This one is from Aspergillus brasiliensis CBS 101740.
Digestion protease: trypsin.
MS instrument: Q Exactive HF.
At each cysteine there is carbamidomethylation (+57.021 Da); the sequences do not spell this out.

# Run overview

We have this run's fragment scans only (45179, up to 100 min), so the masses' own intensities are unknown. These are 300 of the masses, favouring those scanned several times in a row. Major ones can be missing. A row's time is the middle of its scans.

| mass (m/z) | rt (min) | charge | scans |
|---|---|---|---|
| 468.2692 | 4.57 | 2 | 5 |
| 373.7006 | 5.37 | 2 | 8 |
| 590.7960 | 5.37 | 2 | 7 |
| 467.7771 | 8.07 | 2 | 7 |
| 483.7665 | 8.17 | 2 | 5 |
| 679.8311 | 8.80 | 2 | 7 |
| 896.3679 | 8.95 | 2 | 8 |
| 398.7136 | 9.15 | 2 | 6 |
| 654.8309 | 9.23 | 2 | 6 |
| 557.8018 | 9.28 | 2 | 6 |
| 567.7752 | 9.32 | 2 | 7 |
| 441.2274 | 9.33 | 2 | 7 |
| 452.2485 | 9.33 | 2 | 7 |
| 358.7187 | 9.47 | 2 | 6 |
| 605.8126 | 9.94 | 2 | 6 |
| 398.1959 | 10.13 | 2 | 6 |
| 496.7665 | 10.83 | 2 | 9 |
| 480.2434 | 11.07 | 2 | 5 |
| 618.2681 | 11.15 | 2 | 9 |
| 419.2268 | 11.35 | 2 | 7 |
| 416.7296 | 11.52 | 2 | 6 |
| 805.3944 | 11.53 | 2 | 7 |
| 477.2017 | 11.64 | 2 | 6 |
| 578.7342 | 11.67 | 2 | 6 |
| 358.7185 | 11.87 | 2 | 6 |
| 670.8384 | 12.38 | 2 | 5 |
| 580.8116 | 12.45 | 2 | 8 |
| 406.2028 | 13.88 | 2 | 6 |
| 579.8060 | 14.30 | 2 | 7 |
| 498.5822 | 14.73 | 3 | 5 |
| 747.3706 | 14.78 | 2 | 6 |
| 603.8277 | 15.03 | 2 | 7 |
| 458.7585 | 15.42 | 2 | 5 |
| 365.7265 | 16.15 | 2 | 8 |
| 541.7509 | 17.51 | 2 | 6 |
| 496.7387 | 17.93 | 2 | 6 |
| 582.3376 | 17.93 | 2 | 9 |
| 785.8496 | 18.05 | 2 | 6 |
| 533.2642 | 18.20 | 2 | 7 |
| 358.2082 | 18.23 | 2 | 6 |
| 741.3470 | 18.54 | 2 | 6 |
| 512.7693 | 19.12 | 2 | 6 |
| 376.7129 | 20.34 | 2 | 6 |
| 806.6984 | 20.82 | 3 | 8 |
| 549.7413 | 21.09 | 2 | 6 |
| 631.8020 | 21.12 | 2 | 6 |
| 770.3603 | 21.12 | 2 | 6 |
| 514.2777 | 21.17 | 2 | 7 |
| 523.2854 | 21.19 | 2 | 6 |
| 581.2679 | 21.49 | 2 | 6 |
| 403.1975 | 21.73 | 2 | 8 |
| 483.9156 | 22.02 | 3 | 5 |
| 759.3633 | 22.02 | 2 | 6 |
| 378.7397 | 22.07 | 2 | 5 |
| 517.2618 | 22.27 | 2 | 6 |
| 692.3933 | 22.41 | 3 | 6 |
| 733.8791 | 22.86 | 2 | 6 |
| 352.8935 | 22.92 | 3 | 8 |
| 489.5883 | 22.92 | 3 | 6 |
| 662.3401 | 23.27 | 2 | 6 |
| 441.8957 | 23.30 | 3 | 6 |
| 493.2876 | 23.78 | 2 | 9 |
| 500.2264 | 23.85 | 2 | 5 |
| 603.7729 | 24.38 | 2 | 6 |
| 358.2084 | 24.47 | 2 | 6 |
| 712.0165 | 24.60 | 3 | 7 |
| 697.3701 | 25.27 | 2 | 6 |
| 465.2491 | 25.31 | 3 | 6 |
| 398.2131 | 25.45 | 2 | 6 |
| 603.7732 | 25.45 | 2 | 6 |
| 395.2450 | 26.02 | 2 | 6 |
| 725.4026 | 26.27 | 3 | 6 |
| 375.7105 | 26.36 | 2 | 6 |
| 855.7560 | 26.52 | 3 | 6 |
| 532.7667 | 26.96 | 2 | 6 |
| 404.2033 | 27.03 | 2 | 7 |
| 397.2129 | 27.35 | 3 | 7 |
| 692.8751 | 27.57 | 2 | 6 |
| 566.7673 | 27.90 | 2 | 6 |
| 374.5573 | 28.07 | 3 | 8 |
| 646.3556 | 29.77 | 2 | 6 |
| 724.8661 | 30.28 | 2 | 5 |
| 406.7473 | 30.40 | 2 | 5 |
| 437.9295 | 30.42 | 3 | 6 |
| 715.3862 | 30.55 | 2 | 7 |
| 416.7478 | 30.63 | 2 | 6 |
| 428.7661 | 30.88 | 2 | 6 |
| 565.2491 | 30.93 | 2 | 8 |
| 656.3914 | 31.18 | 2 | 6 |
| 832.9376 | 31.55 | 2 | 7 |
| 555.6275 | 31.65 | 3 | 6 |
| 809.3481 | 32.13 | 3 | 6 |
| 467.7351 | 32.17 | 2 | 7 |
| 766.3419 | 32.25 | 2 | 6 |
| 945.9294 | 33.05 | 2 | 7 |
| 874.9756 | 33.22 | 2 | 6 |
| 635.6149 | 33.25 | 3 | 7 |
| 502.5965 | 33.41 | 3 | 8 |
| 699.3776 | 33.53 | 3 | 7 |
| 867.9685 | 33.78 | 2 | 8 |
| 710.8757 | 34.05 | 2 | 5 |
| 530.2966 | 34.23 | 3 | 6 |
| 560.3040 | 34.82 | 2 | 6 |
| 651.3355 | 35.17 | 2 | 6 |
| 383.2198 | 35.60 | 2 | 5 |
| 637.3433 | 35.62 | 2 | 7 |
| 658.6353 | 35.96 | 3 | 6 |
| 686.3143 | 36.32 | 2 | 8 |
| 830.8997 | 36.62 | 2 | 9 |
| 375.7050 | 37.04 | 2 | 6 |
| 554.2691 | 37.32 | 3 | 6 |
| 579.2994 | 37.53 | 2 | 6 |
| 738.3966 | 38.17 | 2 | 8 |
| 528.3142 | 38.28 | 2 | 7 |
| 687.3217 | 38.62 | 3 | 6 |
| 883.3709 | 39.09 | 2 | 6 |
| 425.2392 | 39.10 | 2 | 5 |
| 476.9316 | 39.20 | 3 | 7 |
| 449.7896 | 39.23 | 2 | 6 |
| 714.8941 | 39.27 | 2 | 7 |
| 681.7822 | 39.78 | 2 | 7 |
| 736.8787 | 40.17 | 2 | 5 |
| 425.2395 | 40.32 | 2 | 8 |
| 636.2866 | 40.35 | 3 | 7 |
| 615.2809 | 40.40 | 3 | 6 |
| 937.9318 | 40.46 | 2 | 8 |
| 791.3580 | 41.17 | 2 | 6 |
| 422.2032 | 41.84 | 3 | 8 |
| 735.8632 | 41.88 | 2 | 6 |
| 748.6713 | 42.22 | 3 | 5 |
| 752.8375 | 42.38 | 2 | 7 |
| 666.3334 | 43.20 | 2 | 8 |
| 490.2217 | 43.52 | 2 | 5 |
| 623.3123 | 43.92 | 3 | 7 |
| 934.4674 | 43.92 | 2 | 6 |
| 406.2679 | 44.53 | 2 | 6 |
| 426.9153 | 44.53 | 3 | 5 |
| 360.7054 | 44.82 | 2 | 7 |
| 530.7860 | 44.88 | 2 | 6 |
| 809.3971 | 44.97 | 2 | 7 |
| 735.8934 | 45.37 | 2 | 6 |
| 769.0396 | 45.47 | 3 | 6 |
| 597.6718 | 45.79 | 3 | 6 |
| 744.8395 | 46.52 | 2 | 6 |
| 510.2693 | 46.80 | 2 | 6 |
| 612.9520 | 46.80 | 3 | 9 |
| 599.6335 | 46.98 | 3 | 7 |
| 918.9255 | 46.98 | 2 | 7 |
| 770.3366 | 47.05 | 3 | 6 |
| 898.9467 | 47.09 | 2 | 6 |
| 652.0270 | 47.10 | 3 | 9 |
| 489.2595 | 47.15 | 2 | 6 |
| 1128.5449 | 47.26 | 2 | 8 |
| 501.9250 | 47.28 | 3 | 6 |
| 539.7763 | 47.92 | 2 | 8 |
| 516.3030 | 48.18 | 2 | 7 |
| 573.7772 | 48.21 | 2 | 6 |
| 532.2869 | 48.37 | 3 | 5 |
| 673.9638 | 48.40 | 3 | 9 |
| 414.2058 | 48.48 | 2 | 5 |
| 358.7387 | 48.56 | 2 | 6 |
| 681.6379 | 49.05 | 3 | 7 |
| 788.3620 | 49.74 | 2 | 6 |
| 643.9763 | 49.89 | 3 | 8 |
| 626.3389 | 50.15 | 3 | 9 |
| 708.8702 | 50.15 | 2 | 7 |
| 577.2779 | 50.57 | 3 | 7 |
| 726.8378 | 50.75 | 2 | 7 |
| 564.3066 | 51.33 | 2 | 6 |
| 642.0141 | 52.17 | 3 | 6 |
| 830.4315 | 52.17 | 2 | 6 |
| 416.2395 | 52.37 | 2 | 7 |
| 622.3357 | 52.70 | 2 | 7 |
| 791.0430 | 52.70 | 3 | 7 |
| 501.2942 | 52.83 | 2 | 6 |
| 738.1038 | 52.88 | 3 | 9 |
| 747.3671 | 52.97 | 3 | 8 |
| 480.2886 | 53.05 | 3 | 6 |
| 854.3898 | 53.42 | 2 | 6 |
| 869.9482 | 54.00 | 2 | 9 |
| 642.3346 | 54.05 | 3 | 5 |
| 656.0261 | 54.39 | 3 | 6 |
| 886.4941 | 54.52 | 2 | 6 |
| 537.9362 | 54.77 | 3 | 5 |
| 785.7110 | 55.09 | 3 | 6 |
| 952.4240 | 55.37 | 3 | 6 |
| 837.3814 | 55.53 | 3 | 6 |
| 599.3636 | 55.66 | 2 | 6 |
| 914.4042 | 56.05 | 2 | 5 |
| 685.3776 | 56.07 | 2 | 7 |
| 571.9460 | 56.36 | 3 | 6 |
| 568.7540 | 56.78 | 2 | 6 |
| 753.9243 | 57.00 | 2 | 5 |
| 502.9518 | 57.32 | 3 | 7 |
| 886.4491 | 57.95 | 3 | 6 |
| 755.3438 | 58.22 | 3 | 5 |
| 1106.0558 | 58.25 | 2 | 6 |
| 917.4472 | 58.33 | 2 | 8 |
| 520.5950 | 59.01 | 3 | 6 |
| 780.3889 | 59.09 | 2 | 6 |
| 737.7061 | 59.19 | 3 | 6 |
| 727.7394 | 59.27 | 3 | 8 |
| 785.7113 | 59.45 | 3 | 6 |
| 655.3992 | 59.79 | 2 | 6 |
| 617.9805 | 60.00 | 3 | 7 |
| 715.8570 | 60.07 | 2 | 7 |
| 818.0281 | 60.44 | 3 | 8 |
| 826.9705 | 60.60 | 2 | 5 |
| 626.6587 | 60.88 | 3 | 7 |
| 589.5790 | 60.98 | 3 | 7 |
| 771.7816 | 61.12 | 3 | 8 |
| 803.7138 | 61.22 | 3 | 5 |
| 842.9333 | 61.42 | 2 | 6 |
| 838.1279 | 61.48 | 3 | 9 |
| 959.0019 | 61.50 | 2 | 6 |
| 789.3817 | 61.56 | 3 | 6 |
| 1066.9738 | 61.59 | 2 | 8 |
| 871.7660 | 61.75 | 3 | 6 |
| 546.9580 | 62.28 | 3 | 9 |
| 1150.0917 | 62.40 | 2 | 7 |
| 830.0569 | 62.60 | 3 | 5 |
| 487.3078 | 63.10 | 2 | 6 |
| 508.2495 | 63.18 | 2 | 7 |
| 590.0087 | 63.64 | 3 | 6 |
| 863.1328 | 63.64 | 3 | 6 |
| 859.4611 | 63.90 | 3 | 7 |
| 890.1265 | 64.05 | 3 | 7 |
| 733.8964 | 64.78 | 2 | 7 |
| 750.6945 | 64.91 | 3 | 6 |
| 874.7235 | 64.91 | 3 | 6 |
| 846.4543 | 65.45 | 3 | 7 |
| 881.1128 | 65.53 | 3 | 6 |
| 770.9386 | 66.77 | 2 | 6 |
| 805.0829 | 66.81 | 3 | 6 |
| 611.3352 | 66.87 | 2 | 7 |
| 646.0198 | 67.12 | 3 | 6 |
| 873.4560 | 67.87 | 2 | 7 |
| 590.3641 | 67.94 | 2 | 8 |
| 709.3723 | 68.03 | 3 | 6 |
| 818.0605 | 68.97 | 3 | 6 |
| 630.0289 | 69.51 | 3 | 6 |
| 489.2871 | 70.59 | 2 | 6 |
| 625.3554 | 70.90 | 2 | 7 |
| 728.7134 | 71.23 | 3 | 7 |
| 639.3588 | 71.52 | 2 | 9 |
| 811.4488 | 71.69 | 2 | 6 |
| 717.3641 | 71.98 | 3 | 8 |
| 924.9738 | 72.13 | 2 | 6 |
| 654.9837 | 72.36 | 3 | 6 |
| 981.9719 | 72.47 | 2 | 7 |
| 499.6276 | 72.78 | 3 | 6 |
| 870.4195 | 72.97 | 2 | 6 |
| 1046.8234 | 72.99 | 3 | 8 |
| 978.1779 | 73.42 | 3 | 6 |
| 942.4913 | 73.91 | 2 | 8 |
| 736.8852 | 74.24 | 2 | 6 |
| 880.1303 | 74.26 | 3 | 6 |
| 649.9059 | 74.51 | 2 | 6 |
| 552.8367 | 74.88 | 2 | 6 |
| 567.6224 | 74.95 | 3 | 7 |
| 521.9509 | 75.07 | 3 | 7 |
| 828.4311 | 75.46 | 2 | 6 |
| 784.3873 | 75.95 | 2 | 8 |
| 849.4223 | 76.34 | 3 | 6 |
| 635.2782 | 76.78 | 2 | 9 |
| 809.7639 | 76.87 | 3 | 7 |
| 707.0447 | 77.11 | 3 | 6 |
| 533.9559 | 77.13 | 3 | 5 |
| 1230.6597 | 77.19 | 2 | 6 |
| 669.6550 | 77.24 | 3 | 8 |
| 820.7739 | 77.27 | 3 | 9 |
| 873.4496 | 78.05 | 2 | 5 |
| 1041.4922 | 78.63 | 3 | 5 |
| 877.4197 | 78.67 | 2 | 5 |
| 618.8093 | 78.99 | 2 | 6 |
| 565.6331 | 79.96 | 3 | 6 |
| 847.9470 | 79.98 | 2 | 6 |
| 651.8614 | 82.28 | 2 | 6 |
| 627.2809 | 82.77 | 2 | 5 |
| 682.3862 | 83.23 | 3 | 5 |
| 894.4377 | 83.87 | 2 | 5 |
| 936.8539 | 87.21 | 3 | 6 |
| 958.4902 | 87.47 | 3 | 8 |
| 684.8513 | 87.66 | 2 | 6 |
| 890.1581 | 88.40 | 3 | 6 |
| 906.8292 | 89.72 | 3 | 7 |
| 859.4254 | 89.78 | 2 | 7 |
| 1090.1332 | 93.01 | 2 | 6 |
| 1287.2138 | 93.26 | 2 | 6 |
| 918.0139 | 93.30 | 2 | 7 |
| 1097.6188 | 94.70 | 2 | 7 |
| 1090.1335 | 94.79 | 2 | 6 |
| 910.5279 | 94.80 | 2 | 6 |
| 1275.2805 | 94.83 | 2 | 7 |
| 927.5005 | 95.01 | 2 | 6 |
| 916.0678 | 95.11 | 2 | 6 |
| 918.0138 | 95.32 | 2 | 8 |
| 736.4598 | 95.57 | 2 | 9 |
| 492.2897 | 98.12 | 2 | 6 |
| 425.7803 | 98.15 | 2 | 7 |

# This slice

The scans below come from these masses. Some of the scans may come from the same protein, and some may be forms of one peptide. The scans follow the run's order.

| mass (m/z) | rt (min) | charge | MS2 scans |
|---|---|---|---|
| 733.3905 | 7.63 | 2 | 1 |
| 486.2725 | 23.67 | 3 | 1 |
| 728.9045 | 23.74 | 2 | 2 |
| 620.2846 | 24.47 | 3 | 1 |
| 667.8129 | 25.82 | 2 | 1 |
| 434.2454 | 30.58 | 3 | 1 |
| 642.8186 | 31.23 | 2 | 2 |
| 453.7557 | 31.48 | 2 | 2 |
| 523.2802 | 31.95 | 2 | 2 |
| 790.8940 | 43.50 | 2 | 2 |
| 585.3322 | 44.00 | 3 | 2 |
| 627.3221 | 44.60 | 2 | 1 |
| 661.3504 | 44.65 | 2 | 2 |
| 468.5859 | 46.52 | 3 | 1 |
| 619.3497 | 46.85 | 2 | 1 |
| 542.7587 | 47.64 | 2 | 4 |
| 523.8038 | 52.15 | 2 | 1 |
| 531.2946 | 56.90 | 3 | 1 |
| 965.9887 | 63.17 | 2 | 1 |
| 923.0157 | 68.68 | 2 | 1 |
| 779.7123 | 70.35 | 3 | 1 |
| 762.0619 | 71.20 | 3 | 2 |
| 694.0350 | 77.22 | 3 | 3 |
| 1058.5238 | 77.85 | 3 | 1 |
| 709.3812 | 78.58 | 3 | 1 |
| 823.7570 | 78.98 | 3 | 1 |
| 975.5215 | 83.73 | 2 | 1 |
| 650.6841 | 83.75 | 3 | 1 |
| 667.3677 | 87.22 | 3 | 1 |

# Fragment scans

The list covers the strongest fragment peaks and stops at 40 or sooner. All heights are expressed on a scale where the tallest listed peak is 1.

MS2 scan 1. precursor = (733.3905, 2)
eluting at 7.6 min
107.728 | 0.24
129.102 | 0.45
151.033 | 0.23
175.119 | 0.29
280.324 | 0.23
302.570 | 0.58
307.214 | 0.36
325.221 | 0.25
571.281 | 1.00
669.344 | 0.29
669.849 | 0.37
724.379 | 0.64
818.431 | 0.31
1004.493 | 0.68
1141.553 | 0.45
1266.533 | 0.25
Annotated peaks:
175.119 → y1
307.214 → b3-H2O
325.221 → b3
571.281 → y11^2
669.344 → y13^2
669.849 → y13^2 13C
724.379 → p-H2O^2
818.431 → y8
1004.493 → y10
1141.553 → y11
Rank 1: KPVHGEASVEGVTR, probability 90%
From: FFD box profile domain-containing protein (ASPBRDRAFT_194609, A0A1L9UPZ4)

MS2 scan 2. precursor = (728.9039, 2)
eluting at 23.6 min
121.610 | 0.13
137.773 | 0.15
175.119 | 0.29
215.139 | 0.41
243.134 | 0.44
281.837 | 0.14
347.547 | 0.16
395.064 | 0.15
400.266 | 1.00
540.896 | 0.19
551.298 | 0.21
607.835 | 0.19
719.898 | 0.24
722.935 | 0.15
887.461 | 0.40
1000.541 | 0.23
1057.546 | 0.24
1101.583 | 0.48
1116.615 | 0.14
Annotated peaks:
175.119 → y1
215.139 → a2
243.134 → b2
400.266 → y3
551.298 → y9^2
607.835 → y10^2
719.898 → p-H2O^2
887.461 → y7
1000.541 → y8
1057.546 → b9
1101.583 → y9
Rank 1: ELLTLDEKDPKR, probability 99%
From: Uncharacterized protein (ASPBRDRAFT_37783, A0A1L9UUU8)

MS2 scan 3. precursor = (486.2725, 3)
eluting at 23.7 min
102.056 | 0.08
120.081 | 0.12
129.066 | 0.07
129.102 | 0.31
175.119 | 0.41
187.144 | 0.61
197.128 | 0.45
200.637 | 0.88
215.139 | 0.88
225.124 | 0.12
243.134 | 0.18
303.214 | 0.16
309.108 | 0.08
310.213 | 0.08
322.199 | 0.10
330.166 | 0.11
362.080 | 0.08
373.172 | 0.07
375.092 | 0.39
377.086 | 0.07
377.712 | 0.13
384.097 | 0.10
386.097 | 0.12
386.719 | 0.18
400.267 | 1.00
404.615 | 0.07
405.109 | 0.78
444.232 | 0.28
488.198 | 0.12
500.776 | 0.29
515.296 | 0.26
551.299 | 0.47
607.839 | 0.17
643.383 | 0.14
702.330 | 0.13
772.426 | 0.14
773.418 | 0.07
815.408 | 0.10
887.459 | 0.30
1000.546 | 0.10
The same neutral mass as scan 2, at another charge and at about the same time. Recurring here: scan 2's b2, y1, y3, y7, y8, y9^2 and y10^2.
Annotated peaks:
102.056 → a1
175.119 → y1
200.637 → y3^2
215.139 → a2
225.124 → b2-H2O
243.134 → b2
303.214 → y2
322.199 → y5^2
330.166 → TLD internal
373.172 → DEK internal
377.712 → y6-H2O^2
386.719 → y6^2
400.267 → y3
444.232 → y7^2
488.198 → DEKD internal
500.776 → y8^2
515.296 → y4
551.299 → y9^2
607.839 → y10^2
643.383 → y5
772.426 → y6
887.459 → y7
1000.546 → y8
Rank 1: ELLTLDEKDPKR, probability 99%
From: Uncharacterized protein (ASPBRDRAFT_37783, A0A1L9UUU8)

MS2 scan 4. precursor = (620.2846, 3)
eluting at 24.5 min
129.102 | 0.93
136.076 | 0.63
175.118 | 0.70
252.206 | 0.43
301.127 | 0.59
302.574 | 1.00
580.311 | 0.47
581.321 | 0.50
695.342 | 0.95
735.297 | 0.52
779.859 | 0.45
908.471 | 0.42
Annotated peaks:
136.076 → Imm-Y
175.118 → y1
301.127 → b2
580.311 → y4
695.342 → y5
735.297 → b6
779.859 → y13^2
908.471 → y7
Rank 1: HYGYDVSENVDKNYR, probability 90%
From: Glutathione reductase (ASPBRDRAFT_33102, A0A1L9U9Z1)

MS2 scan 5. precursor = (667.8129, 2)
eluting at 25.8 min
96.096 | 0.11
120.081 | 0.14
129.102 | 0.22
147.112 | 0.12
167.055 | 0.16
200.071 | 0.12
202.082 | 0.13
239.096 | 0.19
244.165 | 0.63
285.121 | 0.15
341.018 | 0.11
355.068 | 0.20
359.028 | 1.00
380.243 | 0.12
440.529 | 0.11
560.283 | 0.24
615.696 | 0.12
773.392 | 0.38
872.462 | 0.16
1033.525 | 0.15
Annotated peaks:
129.102 → y1-H2O
147.112 → y1
202.082 → b3
244.165 → y2
285.121 → b4-H2O
560.283 → y5
773.392 → y7
872.462 → y8
Rank 1: SGGTCVNVGCVPK, probability 99%
From: Glutathione reductase (ASPBRDRAFT_33102, A0A1L9U9Z1)

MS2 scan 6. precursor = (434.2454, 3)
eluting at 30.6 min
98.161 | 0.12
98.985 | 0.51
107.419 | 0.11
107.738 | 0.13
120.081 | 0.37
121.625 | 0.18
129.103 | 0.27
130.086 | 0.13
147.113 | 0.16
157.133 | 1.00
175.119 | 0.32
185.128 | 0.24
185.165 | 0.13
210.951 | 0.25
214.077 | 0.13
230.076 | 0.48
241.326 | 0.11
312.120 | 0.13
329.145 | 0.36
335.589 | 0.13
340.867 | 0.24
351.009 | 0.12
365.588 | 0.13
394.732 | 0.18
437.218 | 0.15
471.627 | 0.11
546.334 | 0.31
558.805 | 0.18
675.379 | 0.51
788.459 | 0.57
Annotated peaks:
157.133 → a2
175.119 → y1
185.128 → b2
230.076 → ND internal
329.145 → NDV internal
394.732 → y7^2
546.334 → y5
558.805 → y10^2
675.379 → y6
788.459 → y7
Rank 1: ALNDVIESGKVR, probability 90%
From: NADP-dependent oxidoreductase domain-containing protein (ASPBRDRAFT_600124, A0A1L9UHC3)

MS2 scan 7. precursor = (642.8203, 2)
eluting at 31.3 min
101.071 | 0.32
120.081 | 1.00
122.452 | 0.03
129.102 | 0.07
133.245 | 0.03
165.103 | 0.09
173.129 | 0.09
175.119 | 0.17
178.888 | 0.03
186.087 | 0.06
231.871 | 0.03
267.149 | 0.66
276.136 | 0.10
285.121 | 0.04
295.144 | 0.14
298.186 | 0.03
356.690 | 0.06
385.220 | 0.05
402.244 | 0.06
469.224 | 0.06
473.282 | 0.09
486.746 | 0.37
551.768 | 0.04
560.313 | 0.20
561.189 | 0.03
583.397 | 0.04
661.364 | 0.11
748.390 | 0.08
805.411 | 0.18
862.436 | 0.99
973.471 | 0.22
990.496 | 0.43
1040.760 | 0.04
Annotated peaks:
101.071 → Imm-Q
120.081 → Imm-F
175.119 → y1
186.087 → QG internal
267.149 → a2
276.136 → FQ internal
295.144 → b2
385.220 → y3-NH3
402.244 → y3
473.282 → y4
486.746 → y10-H2O^2
560.313 → y5
661.364 → y6
748.390 → y7
805.411 → y8
862.436 → y9
973.471 → y10-NH3
990.496 → y10
Rank 1: FFQGGSTSANLR, probability 99%
From: Protein YOP1 (ASPBRDRAFT_46895, A0A1L9UAK8)

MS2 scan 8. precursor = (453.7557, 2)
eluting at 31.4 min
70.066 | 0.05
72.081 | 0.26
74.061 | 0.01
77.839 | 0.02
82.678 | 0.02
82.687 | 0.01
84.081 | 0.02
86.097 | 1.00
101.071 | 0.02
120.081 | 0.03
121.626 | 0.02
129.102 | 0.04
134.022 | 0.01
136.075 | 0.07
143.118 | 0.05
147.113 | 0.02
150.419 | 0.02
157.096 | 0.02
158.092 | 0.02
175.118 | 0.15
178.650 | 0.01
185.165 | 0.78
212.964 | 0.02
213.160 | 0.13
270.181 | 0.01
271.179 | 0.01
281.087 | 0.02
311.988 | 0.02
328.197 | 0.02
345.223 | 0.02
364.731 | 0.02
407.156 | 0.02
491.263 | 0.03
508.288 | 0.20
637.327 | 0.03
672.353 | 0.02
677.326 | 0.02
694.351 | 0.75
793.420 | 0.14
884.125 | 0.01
Annotated peaks:
72.081 → Imm-V
86.097 → Imm-L/I
129.102 → VG-CO internal
136.075 → Imm-Y
157.096 → VG internal
158.092 → y1-NH3
175.118 → y1
185.165 → a2
213.160 → b2
270.181 → b3
271.179 → y2-NH3
328.197 → y3-NH3
345.223 → y3
407.156 → GEYG internal
491.263 → y4-NH3
508.288 → y4
637.327 → y5
677.326 → y6-NH3
694.351 → y6
793.420 → y7
Rank 1: IVGEYGLR, probability 99%
From: Uncharacterized protein (ASPBRDRAFT_37783, A0A1L9UUU8)

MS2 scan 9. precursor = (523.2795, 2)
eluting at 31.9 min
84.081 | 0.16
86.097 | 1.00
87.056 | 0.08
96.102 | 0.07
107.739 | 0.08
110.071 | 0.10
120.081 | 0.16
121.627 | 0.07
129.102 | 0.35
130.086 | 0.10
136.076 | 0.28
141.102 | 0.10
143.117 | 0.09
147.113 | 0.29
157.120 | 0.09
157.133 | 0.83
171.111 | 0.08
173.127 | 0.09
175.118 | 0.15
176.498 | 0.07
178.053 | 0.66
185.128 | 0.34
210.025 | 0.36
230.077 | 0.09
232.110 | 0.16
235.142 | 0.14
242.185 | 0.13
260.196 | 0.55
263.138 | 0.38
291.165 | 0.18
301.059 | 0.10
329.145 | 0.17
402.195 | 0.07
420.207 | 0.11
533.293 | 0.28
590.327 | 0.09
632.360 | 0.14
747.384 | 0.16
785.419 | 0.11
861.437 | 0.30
Against scan 6, the neutral mass is about 255.17 Da lighter. Shared peaks include scan 6's b2. Shifted by that mass: scan 6's y5 to 291.165 (y3 here), y6 to 420.207 (y4 here), y7 to 533.293 (y5 here).
Annotated peaks:
84.081 → Imm-K-NH3
86.097 → Imm-L/I
87.056 → Imm-N
129.102 → y1-H2O
130.086 → y1-NH3
147.113 → y1
157.133 → a2
185.128 → b2
230.077 → ND internal
291.165 → y3
329.145 → NDV internal
402.195 → y4-H2O
420.207 → y4
533.293 → y5
632.360 → y6
747.384 → y7
861.437 → y8
Rank 1: ALNDVIESGK, probability 99%
From: NADP-dependent oxidoreductase domain-containing protein (ASPBRDRAFT_600124, A0A1L9UHC3)

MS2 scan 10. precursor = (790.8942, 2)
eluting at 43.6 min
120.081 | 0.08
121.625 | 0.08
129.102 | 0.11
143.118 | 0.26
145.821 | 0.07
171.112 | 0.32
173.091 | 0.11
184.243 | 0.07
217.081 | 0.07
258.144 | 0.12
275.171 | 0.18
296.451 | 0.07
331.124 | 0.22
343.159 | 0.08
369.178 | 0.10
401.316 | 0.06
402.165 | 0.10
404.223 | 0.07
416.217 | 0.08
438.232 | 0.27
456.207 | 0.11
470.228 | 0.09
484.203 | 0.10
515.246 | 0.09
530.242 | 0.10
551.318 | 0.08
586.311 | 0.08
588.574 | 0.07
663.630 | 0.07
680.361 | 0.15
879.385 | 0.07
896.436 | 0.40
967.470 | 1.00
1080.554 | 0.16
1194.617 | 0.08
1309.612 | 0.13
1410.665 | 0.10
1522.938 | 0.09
Annotated peaks:
129.102 → y1-H2O
143.118 → a2
171.112 → b2
173.091 → AT internal
217.081 → TD internal
258.144 → y2-NH3
275.171 → y2
331.124 → TDN internal
343.159 → DNI internal
369.178 → b4-H2O
438.232 → y3
484.203 → b5-NH3
551.318 → y4
680.361 → y5
896.436 → y7
967.470 → y8
1080.554 → y9
1194.617 → y10
1309.612 → y11
1410.665 → y12
Rank 1: VATDNIATDELYQK, probability 99%
From: Uncharacterized protein (ASPBRDRAFT_201675, A0A1L9U1N3)

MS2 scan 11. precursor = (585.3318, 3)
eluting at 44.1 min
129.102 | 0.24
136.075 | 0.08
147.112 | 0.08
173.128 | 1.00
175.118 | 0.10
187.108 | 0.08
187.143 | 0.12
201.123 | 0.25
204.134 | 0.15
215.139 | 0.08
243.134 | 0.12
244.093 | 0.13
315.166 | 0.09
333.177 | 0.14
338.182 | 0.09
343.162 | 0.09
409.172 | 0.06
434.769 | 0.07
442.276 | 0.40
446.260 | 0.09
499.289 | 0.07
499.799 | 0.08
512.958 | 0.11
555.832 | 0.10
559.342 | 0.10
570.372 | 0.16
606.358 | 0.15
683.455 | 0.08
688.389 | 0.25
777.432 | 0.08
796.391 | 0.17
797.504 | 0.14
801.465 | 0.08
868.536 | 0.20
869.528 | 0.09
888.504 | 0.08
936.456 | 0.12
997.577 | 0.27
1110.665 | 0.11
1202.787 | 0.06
Annotated peaks:
173.128 → a2
175.118 → y1
187.143 → TL-CO internal
201.123 → b2
215.139 → TL internal
243.134 → LE internal
244.093 → QD internal
343.162 → VQD internal
434.769 → y8^2
442.276 → y4
499.289 → y9^2
555.832 → y10^2
570.372 → y5
606.358 → y11^2
683.455 → y6
777.432 → y14^2
797.504 → y7
868.536 → y8
997.577 → y9
1110.665 → y10
Rank 1: TVQDVTLEANIKPGLR, probability 99%
From: J domain-containing protein (ASPBRDRAFT_33243, A0A1L9UAE6)

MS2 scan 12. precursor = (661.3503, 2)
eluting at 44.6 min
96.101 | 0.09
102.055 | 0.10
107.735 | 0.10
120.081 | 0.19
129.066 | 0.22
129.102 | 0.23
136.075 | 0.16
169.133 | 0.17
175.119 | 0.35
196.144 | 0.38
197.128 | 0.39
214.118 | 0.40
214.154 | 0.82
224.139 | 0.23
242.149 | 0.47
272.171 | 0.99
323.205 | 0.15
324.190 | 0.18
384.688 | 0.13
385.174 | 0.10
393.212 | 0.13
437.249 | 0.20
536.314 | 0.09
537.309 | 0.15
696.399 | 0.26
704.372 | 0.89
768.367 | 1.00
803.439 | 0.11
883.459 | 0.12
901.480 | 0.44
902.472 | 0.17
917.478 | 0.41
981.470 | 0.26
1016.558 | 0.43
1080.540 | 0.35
Annotated peaks:
136.075 → Imm-Y
169.133 → VP-CO internal
175.119 → y1
197.128 → VP internal
214.118 → VN internal
214.154 → a2
224.139 → b2-H2O
242.149 → b2
323.205 → b3-H2O
324.190 → b3-NH3
384.688 → y6^2
437.249 → b4-H2O
536.314 → b5-H2O
537.309 → b5-NH3
704.372 → y6-CH4SO
768.367 → y6
803.439 → y7-CH4SO
883.459 → b8-H2O
901.480 → b8
917.478 → y8-CH4SO
981.470 → y8
1080.540 → y9
Rank 1: QIVNVPSYM(ox)VR, probability 99%
From: Uncharacterized protein (ASPBRDRAFT_37783, A0A1L9UUU8)

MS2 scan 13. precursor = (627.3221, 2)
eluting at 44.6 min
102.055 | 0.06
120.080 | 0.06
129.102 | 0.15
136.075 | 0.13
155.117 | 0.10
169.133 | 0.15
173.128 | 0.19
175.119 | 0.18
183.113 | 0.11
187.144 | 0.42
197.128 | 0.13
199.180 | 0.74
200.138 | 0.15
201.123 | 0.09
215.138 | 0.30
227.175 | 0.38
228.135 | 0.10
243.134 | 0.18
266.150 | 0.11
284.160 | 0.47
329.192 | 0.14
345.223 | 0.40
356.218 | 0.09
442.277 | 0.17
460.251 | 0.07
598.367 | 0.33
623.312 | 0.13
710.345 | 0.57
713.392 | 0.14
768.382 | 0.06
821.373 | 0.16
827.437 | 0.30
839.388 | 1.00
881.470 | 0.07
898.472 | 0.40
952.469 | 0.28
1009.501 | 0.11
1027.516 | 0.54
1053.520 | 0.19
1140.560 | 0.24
Annotated peaks:
102.055 → Imm-E
136.075 → Imm-Y
173.128 → a2
175.119 → y1
183.113 → b2-H2O
187.144 → TI-CO internal
197.128 → TI-H2O internal
201.123 → b2
215.138 → TI internal
243.134 → IE internal
284.160 → b3-H2O
345.223 → y3
460.251 → y4
623.312 → y5
710.345 → y6
821.373 → y7-H2O
839.388 → y7
952.469 → y8
1053.520 → y9
1140.560 → y10
Rank 1: LSTIESYDGLR, probability 99%
From: Uncharacterized protein (ASPBRDRAFT_201675, A0A1L9U1N3)

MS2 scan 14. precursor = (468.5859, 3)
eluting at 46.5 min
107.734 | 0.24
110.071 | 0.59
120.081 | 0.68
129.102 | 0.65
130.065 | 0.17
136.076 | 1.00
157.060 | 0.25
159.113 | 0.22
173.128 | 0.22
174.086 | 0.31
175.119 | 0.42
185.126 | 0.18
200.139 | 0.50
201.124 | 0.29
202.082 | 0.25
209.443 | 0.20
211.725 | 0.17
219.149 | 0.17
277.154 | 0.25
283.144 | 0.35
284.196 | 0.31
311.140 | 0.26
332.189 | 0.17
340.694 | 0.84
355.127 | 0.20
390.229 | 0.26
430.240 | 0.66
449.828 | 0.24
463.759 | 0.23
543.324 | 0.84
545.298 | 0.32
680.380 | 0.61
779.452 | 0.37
Annotated peaks:
110.071 → Imm-H
120.081 → Imm-F
136.076 → Imm-Y
173.128 → SI-CO internal
174.086 → a2
175.119 → y1
201.124 → SI internal
202.082 → b2
277.154 → IY internal
283.144 → YF-CO internal
311.140 → YF internal
340.694 → y6^2
390.229 → y7^2
430.240 → y4
463.759 → y8^2
543.324 → y5
545.298 → y9^2
680.380 → y6
779.452 → y7
Rank 1: NSIYFVHLSAPR, probability 99%
From: EDC4-like protein pdc1 beta-propeller domain-containing protein (ASPBRDRAFT_42762, A0A1L9UMN5)

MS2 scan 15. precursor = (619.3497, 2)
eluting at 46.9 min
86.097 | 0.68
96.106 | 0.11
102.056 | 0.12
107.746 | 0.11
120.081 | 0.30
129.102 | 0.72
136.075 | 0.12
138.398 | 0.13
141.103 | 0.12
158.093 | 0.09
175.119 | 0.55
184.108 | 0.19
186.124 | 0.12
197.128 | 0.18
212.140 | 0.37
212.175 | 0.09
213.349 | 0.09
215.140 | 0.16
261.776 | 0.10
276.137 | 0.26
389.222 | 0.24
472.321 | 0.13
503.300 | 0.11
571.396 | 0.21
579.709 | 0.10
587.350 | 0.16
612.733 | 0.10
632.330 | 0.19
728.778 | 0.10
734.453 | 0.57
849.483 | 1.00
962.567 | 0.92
Annotated peaks:
86.097 → Imm-L/I
136.075 → Imm-Y
158.093 → y1-NH3
175.119 → y1
212.140 → b2-CH4SO
276.137 → b2
389.222 → b3
472.321 → y4
571.396 → y5
587.350 → p-CH4SO^2
734.453 → y6
849.483 → y7
962.567 → y8
Rank 1: M(ox)KLDYVLALR, probability 99%
From: Uncharacterized protein (ASPBRDRAFT_37783, A0A1L9UUU8)

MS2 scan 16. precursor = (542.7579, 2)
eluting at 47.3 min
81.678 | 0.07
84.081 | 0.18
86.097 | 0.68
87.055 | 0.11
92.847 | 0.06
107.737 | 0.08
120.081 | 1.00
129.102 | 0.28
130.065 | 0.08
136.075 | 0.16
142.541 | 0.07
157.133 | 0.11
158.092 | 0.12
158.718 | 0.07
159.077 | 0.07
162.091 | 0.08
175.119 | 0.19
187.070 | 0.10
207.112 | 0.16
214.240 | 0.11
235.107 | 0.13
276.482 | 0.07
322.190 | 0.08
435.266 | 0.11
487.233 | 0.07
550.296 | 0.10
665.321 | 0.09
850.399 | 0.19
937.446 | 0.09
Annotated peaks:
86.097 → Imm-L/I
87.055 → Imm-N
120.081 → Imm-F
158.092 → y1-NH3
159.077 → AD-CO internal
175.119 → y1
187.070 → AD internal
207.112 → a2
235.107 → b2
322.190 → y2
435.266 → y3
550.296 → y4
665.321 → y5
850.399 → y7
937.446 → y8
Rank 1: FSNADDIFR, probability 99%
From: J domain-containing protein (ASPBRDRAFT_33243, A0A1L9UAE6)

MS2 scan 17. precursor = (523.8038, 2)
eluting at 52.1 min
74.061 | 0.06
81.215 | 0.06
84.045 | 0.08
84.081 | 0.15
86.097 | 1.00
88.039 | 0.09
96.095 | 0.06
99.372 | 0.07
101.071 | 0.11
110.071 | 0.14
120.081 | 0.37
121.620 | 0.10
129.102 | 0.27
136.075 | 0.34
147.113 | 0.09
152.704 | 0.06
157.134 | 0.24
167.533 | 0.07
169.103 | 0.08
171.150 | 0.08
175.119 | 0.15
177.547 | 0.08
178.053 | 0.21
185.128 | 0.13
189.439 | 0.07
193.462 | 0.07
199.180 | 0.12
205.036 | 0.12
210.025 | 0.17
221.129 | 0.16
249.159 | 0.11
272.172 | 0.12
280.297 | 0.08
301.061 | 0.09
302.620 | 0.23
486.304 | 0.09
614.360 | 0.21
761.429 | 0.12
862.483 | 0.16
Annotated peaks:
74.061 → Imm-T
84.045 → Imm-Q-NH3
86.097 → Imm-L/I
101.071 → Imm-Q
120.081 → Imm-F
157.134 → a2
175.119 → y1
185.128 → b2
272.172 → y2
486.304 → y4
614.360 → y5
761.429 → y6
862.483 → y7
Rank 1: ALTFQLTPR, probability 99%
From: D-xylose reductase [NAD(P)H] (ASPBRDRAFT_151794, A0A1L9UMX8)

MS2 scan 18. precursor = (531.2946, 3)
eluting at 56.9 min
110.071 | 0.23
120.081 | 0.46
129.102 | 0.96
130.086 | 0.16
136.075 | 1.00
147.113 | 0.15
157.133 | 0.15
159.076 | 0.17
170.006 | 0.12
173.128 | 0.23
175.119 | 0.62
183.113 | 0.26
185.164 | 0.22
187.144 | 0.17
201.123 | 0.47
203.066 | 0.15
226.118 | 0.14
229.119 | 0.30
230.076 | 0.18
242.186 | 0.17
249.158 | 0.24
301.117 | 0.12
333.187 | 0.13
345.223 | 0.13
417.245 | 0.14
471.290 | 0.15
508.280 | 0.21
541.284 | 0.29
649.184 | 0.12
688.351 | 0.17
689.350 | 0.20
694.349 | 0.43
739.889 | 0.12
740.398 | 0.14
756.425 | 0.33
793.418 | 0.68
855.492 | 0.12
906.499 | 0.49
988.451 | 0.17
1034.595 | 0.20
Against scan 8, the neutral mass is about 685.37 Da heavier. The peaks in common include scan 8's y1, y3, y4, y6 and y7.
Annotated peaks:
136.075 → Imm-Y
175.119 → y1
201.123 → a2
203.066 → DS internal
229.119 → b2
242.186 → LK internal
345.223 → y3
508.280 → y4
694.349 → y6
739.889 → y13^2
793.418 → y7
906.499 → y8
1034.595 → y9
Rank 1: LDSELKIVGEYGLR, probability 99%
From: Uncharacterized protein (ASPBRDRAFT_37783, A0A1L9UUU8)

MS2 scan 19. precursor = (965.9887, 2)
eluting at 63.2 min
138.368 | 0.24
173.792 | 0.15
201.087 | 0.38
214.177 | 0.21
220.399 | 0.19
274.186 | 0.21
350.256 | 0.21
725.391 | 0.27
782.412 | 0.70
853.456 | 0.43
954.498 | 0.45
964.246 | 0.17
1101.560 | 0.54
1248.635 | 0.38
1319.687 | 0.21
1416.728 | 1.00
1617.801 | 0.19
Annotated peaks:
201.087 → b2
274.186 → y2
725.391 → y7
782.412 → y8
853.456 → y9
954.498 → y10
1101.560 → y11
1248.635 → y12
1319.687 → y13
1416.728 → y14
1617.801 → y16
Rank 1: EAISNPAFFTAGPGPAEVR, probability 99%
From: EDC4-like protein pdc1 beta-propeller domain-containing protein (ASPBRDRAFT_42762, A0A1L9UMN5)

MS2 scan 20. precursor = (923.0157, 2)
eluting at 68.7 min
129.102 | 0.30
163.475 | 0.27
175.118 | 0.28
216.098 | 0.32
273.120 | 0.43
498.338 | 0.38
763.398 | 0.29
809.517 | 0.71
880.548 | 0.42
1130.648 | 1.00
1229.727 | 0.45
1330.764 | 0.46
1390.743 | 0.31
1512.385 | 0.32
Annotated peaks:
175.118 → y1
216.098 → b2
273.120 → b3
498.338 → y4
809.517 → y7
880.548 → y8
1130.648 → y10
1229.727 → y11
1330.764 → y12
Rank 1: SQGIQTVSYAPLTPIIR isolated at M+1, probability 98%
From: D-xylose reductase [NAD(P)H] (ASPBRDRAFT_151794, A0A1L9UMX8)

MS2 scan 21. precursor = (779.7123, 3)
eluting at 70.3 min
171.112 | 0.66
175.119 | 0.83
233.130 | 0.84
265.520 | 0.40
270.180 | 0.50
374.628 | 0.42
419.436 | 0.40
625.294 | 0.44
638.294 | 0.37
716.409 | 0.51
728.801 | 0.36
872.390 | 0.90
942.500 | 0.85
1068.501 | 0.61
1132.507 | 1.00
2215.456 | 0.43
Annotated peaks:
171.112 → b2
175.119 → y1
270.180 → b3
638.294 → y6
872.390 → y8
1132.507 → y10
Rank 1: VAVIGGSIDYTGAPYFSSM(ox)ASAR isolated at M+1, probability 90%
From: ATP-dependent (S)-NAD(P)H-hydrate dehydratase (ASPBRDRAFT_43228, A0A1L9UJJ7)

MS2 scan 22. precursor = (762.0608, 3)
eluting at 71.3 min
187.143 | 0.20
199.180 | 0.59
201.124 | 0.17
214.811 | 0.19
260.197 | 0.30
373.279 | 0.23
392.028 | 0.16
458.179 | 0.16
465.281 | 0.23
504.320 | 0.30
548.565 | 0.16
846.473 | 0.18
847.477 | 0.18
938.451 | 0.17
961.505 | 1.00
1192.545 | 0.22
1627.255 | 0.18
Annotated peaks:
187.143 → y3^2
199.180 → a2
260.197 → y2
373.279 → y3
465.281 → b4
504.320 → y4
846.473 → y7
847.477 → y7 13C
961.505 → y8
Rank 1: IITHPNFNGNTLDNDIMLIK isolated at M+1, probability 90%
From: Trypsin (P00761, Sus scrofa), a common contaminant

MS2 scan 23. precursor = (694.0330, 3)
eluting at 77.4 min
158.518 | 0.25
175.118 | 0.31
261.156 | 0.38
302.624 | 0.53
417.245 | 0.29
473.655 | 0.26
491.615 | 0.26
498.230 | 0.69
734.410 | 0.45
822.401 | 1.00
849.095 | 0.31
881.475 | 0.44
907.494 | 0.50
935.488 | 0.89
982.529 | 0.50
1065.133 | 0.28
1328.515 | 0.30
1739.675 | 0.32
Annotated peaks:
261.156 → y2
417.245 → y4
498.230 → b4
734.410 → y7
822.401 → b8
881.475 → y8
907.494 → a9
935.488 → b9
982.529 → y9
Rank 1: RPEDPIGGIYTFGFIGVNK, probability 90%
From: Uncharacterized protein (ASPBRDRAFT_201675, A0A1L9U1N3)

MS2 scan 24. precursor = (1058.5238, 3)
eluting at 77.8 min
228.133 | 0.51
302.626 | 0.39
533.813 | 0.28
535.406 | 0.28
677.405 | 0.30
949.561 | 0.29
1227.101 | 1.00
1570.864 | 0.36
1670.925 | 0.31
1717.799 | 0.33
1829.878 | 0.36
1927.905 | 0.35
Annotated peaks:
228.133 → b2
677.405 → y6
1227.101 → y23^2
1829.878 → y16
Rank 1: VQYTEVPIAAGN(deam)VISDEPGFYEDGKFGIR isolated at M+1, probability 55%
From: Probable Xaa-Pro aminopeptidase P (ASPBRDRAFT_57915, A0A1L9UA78), if the peptide is right

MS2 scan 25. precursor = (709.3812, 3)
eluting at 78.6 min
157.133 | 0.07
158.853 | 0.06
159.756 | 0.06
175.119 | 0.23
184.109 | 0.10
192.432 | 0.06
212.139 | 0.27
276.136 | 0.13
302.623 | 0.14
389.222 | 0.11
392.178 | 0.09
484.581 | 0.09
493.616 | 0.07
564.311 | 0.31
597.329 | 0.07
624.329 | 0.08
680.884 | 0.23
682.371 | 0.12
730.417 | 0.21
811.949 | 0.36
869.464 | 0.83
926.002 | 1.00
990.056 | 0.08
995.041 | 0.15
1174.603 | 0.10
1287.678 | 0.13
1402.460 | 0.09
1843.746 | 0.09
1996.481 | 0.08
Compared with scan 15, the neutral mass is about 888.44 Da heavier. Recurring here: scan 15's b2, b3 and y1.
Annotated peaks:
175.119 → y1
212.139 → b2-CH4SO
276.136 → b2
389.222 → b3
564.311 → y4
680.884 → y11^2
730.417 → y12^2
811.949 → y13^2
869.464 → y14^2
926.002 → y15^2
990.056 → y16^2
Rank 1: M(ox)KLDYVLALRVEDFLER, probability 99%
From: Uncharacterized protein (ASPBRDRAFT_37783, A0A1L9UUU8)

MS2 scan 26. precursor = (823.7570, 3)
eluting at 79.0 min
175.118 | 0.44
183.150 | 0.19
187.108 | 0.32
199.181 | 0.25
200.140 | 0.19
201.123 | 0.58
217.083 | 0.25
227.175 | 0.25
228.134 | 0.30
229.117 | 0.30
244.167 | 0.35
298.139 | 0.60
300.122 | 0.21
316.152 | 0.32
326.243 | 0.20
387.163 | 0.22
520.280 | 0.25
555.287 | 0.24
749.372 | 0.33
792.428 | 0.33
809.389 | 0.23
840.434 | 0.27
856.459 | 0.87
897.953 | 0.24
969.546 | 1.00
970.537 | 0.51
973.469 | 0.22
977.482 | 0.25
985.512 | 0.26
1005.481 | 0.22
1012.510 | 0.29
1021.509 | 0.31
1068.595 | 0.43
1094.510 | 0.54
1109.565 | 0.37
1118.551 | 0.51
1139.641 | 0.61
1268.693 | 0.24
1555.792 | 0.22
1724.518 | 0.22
Annotated peaks:
175.118 → y1
187.108 → b2
298.139 → b3-H2O
316.152 → b3
856.459 → y8
897.953 → y17-NH3^2
969.546 → y9
985.512 → y19^2
1012.510 → y20-NH3^2
1139.641 → y11
Rank 1: VSEIASAQEESAQAVISSVASHLR, probability 90%
From: EDC4-like protein pdc1 beta-propeller domain-containing protein (ASPBRDRAFT_42762, A0A1L9UMN5)

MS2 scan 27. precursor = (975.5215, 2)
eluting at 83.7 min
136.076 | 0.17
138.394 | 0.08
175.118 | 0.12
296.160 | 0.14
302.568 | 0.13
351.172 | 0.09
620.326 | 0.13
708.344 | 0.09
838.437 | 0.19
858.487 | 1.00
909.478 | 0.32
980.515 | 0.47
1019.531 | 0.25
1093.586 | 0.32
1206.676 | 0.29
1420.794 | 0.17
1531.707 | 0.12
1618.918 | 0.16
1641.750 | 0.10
Annotated peaks:
175.118 → y1
296.160 → PPT internal
620.326 → y6
838.437 → y8
858.487 → y17^2
909.478 → y9
980.515 → y10
1093.586 → y11
1206.676 → y12
1420.794 → y14
1618.918 → y16
Rank 1: M(ox)SPPTTLLLAAFAGSSITR, probability 99%
From: ATP-dependent (S)-NAD(P)H-hydrate dehydratase (ASPBRDRAFT_43228, A0A1L9UJJ7)

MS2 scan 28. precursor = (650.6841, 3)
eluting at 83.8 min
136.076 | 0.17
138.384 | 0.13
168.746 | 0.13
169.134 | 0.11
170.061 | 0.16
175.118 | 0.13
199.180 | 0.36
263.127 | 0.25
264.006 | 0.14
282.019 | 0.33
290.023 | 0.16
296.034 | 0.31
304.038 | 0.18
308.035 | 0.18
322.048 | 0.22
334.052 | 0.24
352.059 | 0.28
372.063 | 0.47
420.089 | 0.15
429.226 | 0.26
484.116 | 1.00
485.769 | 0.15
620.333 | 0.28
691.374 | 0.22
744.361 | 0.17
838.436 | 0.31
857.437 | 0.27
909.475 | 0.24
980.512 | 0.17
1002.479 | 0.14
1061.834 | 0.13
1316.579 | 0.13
Same neutral mass as scan 27, at another charge and at about the same time. Shared peaks include scan 27's y1, y6, y8, y9 and y10.
Annotated peaks:
175.118 → y1
620.333 → y6
691.374 → y7
744.361 → b7
838.436 → y8
857.437 → b8
909.475 → y9
980.512 → y10
Rank 1: M(ox)SPPTTLLLAAFAGSSITR, probability 90%
From: ATP-dependent (S)-NAD(P)H-hydrate dehydratase (ASPBRDRAFT_43228, A0A1L9UJJ7)

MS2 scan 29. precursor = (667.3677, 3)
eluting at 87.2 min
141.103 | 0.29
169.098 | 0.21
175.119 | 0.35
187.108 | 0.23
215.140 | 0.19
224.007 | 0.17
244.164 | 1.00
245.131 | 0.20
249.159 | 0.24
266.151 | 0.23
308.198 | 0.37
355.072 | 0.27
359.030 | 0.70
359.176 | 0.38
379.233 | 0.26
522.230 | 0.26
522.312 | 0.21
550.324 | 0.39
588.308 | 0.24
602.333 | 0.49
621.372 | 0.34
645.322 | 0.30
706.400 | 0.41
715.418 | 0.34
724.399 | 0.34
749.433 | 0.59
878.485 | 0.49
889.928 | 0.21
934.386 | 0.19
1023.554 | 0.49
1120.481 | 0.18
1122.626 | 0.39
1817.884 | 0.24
Annotated peaks:
141.103 → a2
169.098 → b2
215.140 → TI internal
244.164 → y2
245.131 → PF internal
266.151 → b3
308.198 → PPL internal
359.176 → LMN internal
379.233 → b4
602.333 → y5
645.322 → PFTIAD internal
706.400 → b7-H2O
715.418 → y6
724.399 → b7
878.485 → y7
1023.554 → b10
1122.626 → b11
Rank 1: APPLPFTIADVYLMNIPK, probability 99%
From: Uncharacterized protein (ASPBRDRAFT_201675, A0A1L9U1N3)

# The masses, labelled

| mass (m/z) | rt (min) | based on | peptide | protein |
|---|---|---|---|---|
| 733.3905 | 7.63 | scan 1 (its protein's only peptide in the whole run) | KPVHGEASVEGVTR | FFD box profile domain-containing protein (A0A1L9UPZ4) (rests on one peptide) |
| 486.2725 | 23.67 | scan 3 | ELLTLDEKDPKR | Uncharacterized protein (A0A1L9UUU8) |
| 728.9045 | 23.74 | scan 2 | ELLTLDEKDPKR | Uncharacterized protein (A0A1L9UUU8) |
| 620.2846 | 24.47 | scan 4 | HYGYDVSENVDKNYR | Glutathione reductase (A0A1L9U9Z1) |
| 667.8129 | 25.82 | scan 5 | SGGTCVNVGCVPK | Glutathione reductase (A0A1L9U9Z1) |
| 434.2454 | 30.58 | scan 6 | ALNDVIESGKVR | NADP-dependent oxidoreductase domain-containing protein (A0A1L9UHC3) |
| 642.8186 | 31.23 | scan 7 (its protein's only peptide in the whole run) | FFQGGSTSANLR | Protein YOP1 (A0A1L9UAK8) (rests on one peptide) |
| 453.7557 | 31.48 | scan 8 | IVGEYGLR | Uncharacterized protein (A0A1L9UUU8) |
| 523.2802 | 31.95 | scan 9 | ALNDVIESGK | NADP-dependent oxidoreductase domain-containing protein (A0A1L9UHC3) |
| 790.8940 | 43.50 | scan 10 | VATDNIATDELYQK | Uncharacterized protein (A0A1L9U1N3) |
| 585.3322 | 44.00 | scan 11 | TVQDVTLEANIKPGLR | J domain-containing protein (A0A1L9UAE6) |
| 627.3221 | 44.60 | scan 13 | LSTIESYDGLR | Uncharacterized protein (A0A1L9U1N3) |
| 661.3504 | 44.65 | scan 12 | QIVNVPSYM(ox)VR | Uncharacterized protein (A0A1L9UUU8) |
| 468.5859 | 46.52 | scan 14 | NSIYFVHLSAPR | EDC4-like protein pdc1 beta-propeller domain-containing protein (A0A1L9UMN5) |
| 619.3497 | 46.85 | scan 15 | M(ox)KLDYVLALR | Uncharacterized protein (A0A1L9UUU8) |
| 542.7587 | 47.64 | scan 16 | FSNADDIFR | J domain-containing protein (A0A1L9UAE6) |
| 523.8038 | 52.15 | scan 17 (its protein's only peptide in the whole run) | ALTFQLTPR | D-xylose reductase [NAD(P)H] (A0A1L9UMX8) (rests on one peptide) |
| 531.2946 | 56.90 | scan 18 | LDSELKIVGEYGLR | Uncharacterized protein (A0A1L9UUU8) |
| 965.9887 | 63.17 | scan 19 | EAISNPAFFTAGPGPAEVR | EDC4-like protein pdc1 beta-propeller domain-containing protein (A0A1L9UMN5) |
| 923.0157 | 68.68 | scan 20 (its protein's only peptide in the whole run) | SQGIQTVSYAPLTPIIR isolated at M+1 | D-xylose reductase [NAD(P)H] (A0A1L9UMX8) (rests on one peptide) |
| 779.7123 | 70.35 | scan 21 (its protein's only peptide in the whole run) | VAVIGGSIDYTGAPYFSSM(ox)ASAR isolated at M+1 | ATP-dependent (S)-NAD(P)H-hydrate dehydratase (A0A1L9UJJ7) (rests on one peptide) |
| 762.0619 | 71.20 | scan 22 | IITHPNFNGNTLDNDIMLIK isolated at M+1 | Trypsin (P00761) of Sus scrofa, a contaminant |
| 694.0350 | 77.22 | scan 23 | RPEDPIGGIYTFGFIGVNK | Uncharacterized protein (A0A1L9U1N3) |
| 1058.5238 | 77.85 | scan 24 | VQYTEVPIAAGN(deam)VISDEPGFYEDGKFGIR isolated at M+1 (uncertain) | Probable Xaa-Pro aminopeptidase P (A0A1L9UA78), if the peptide is right |
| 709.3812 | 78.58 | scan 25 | M(ox)KLDYVLALRVEDFLER | Uncharacterized protein (A0A1L9UUU8) |
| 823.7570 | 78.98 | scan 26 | VSEIASAQEESAQAVISSVASHLR | EDC4-like protein pdc1 beta-propeller domain-containing protein (A0A1L9UMN5) |
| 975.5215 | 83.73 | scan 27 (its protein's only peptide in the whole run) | M(ox)SPPTTLLLAAFAGSSITR | ATP-dependent (S)-NAD(P)H-hydrate dehydratase (A0A1L9UJJ7) (rests on one peptide) |
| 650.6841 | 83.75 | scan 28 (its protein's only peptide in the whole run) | M(ox)SPPTTLLLAAFAGSSITR | ATP-dependent (S)-NAD(P)H-hydrate dehydratase (A0A1L9UJJ7) (rests on one peptide) |
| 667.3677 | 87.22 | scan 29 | APPLPFTIADVYLMNIPK | Uncharacterized protein (A0A1L9U1N3) |

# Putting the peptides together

- Scans 2, 3, 8, 12, 15, 18 and 25: 6 peptides of Uncharacterized protein (ASPBRDRAFT_37783, A0A1L9UUU8). These scans cover residues 24-37, 58-69, 91-107 and 139-149 of its 193 residues.
- Scans 4 and 5: 2 peptides of Glutathione reductase (ASPBRDRAFT_33102, A0A1L9U9Z1). These scans cover residues 131-143 and 161-175 of its 560 residues.
- Scans 6 and 9: 2 peptides of NADP-dependent oxidoreductase domain-containing protein (ASPBRDRAFT_600124, A0A1L9UHC3). These scans cover residues 163-174 of its 348 residues.
- Scans 10, 13, 23 and 29: 4 peptides of Uncharacterized protein (ASPBRDRAFT_201675, A0A1L9U1N3). These scans cover residues 145-162, 216-234, 519-529 and 1043-1056 of its 1143 residues.
- Scans 11 and 16: 2 peptides of J domain-containing protein (ASPBRDRAFT_33243, A0A1L9UAE6). These scans cover residues 134-142 and 237-252 of its 377 residues.
- Scans 14, 19 and 26: 3 peptides of EDC4-like protein pdc1 beta-propeller domain-containing protein (ASPBRDRAFT_42762, A0A1L9UMN5). These scans cover residues 419-442, 751-769 and 862-873 of its 1544 residues.
- Scans 17 and 20: 2 peptides of D-xylose reductase [NAD(P)H] (ASPBRDRAFT_151794, A0A1L9UMX8). These scans cover residues 193-209 and 261-269 of its 297 residues.
- Scans 21, 27 and 28: 2 peptides of ATP-dependent (S)-NAD(P)H-hydrate dehydratase (ASPBRDRAFT_43228, A0A1L9UJJ7). These scans cover residues 38-60 and 311-329 of its 370 residues.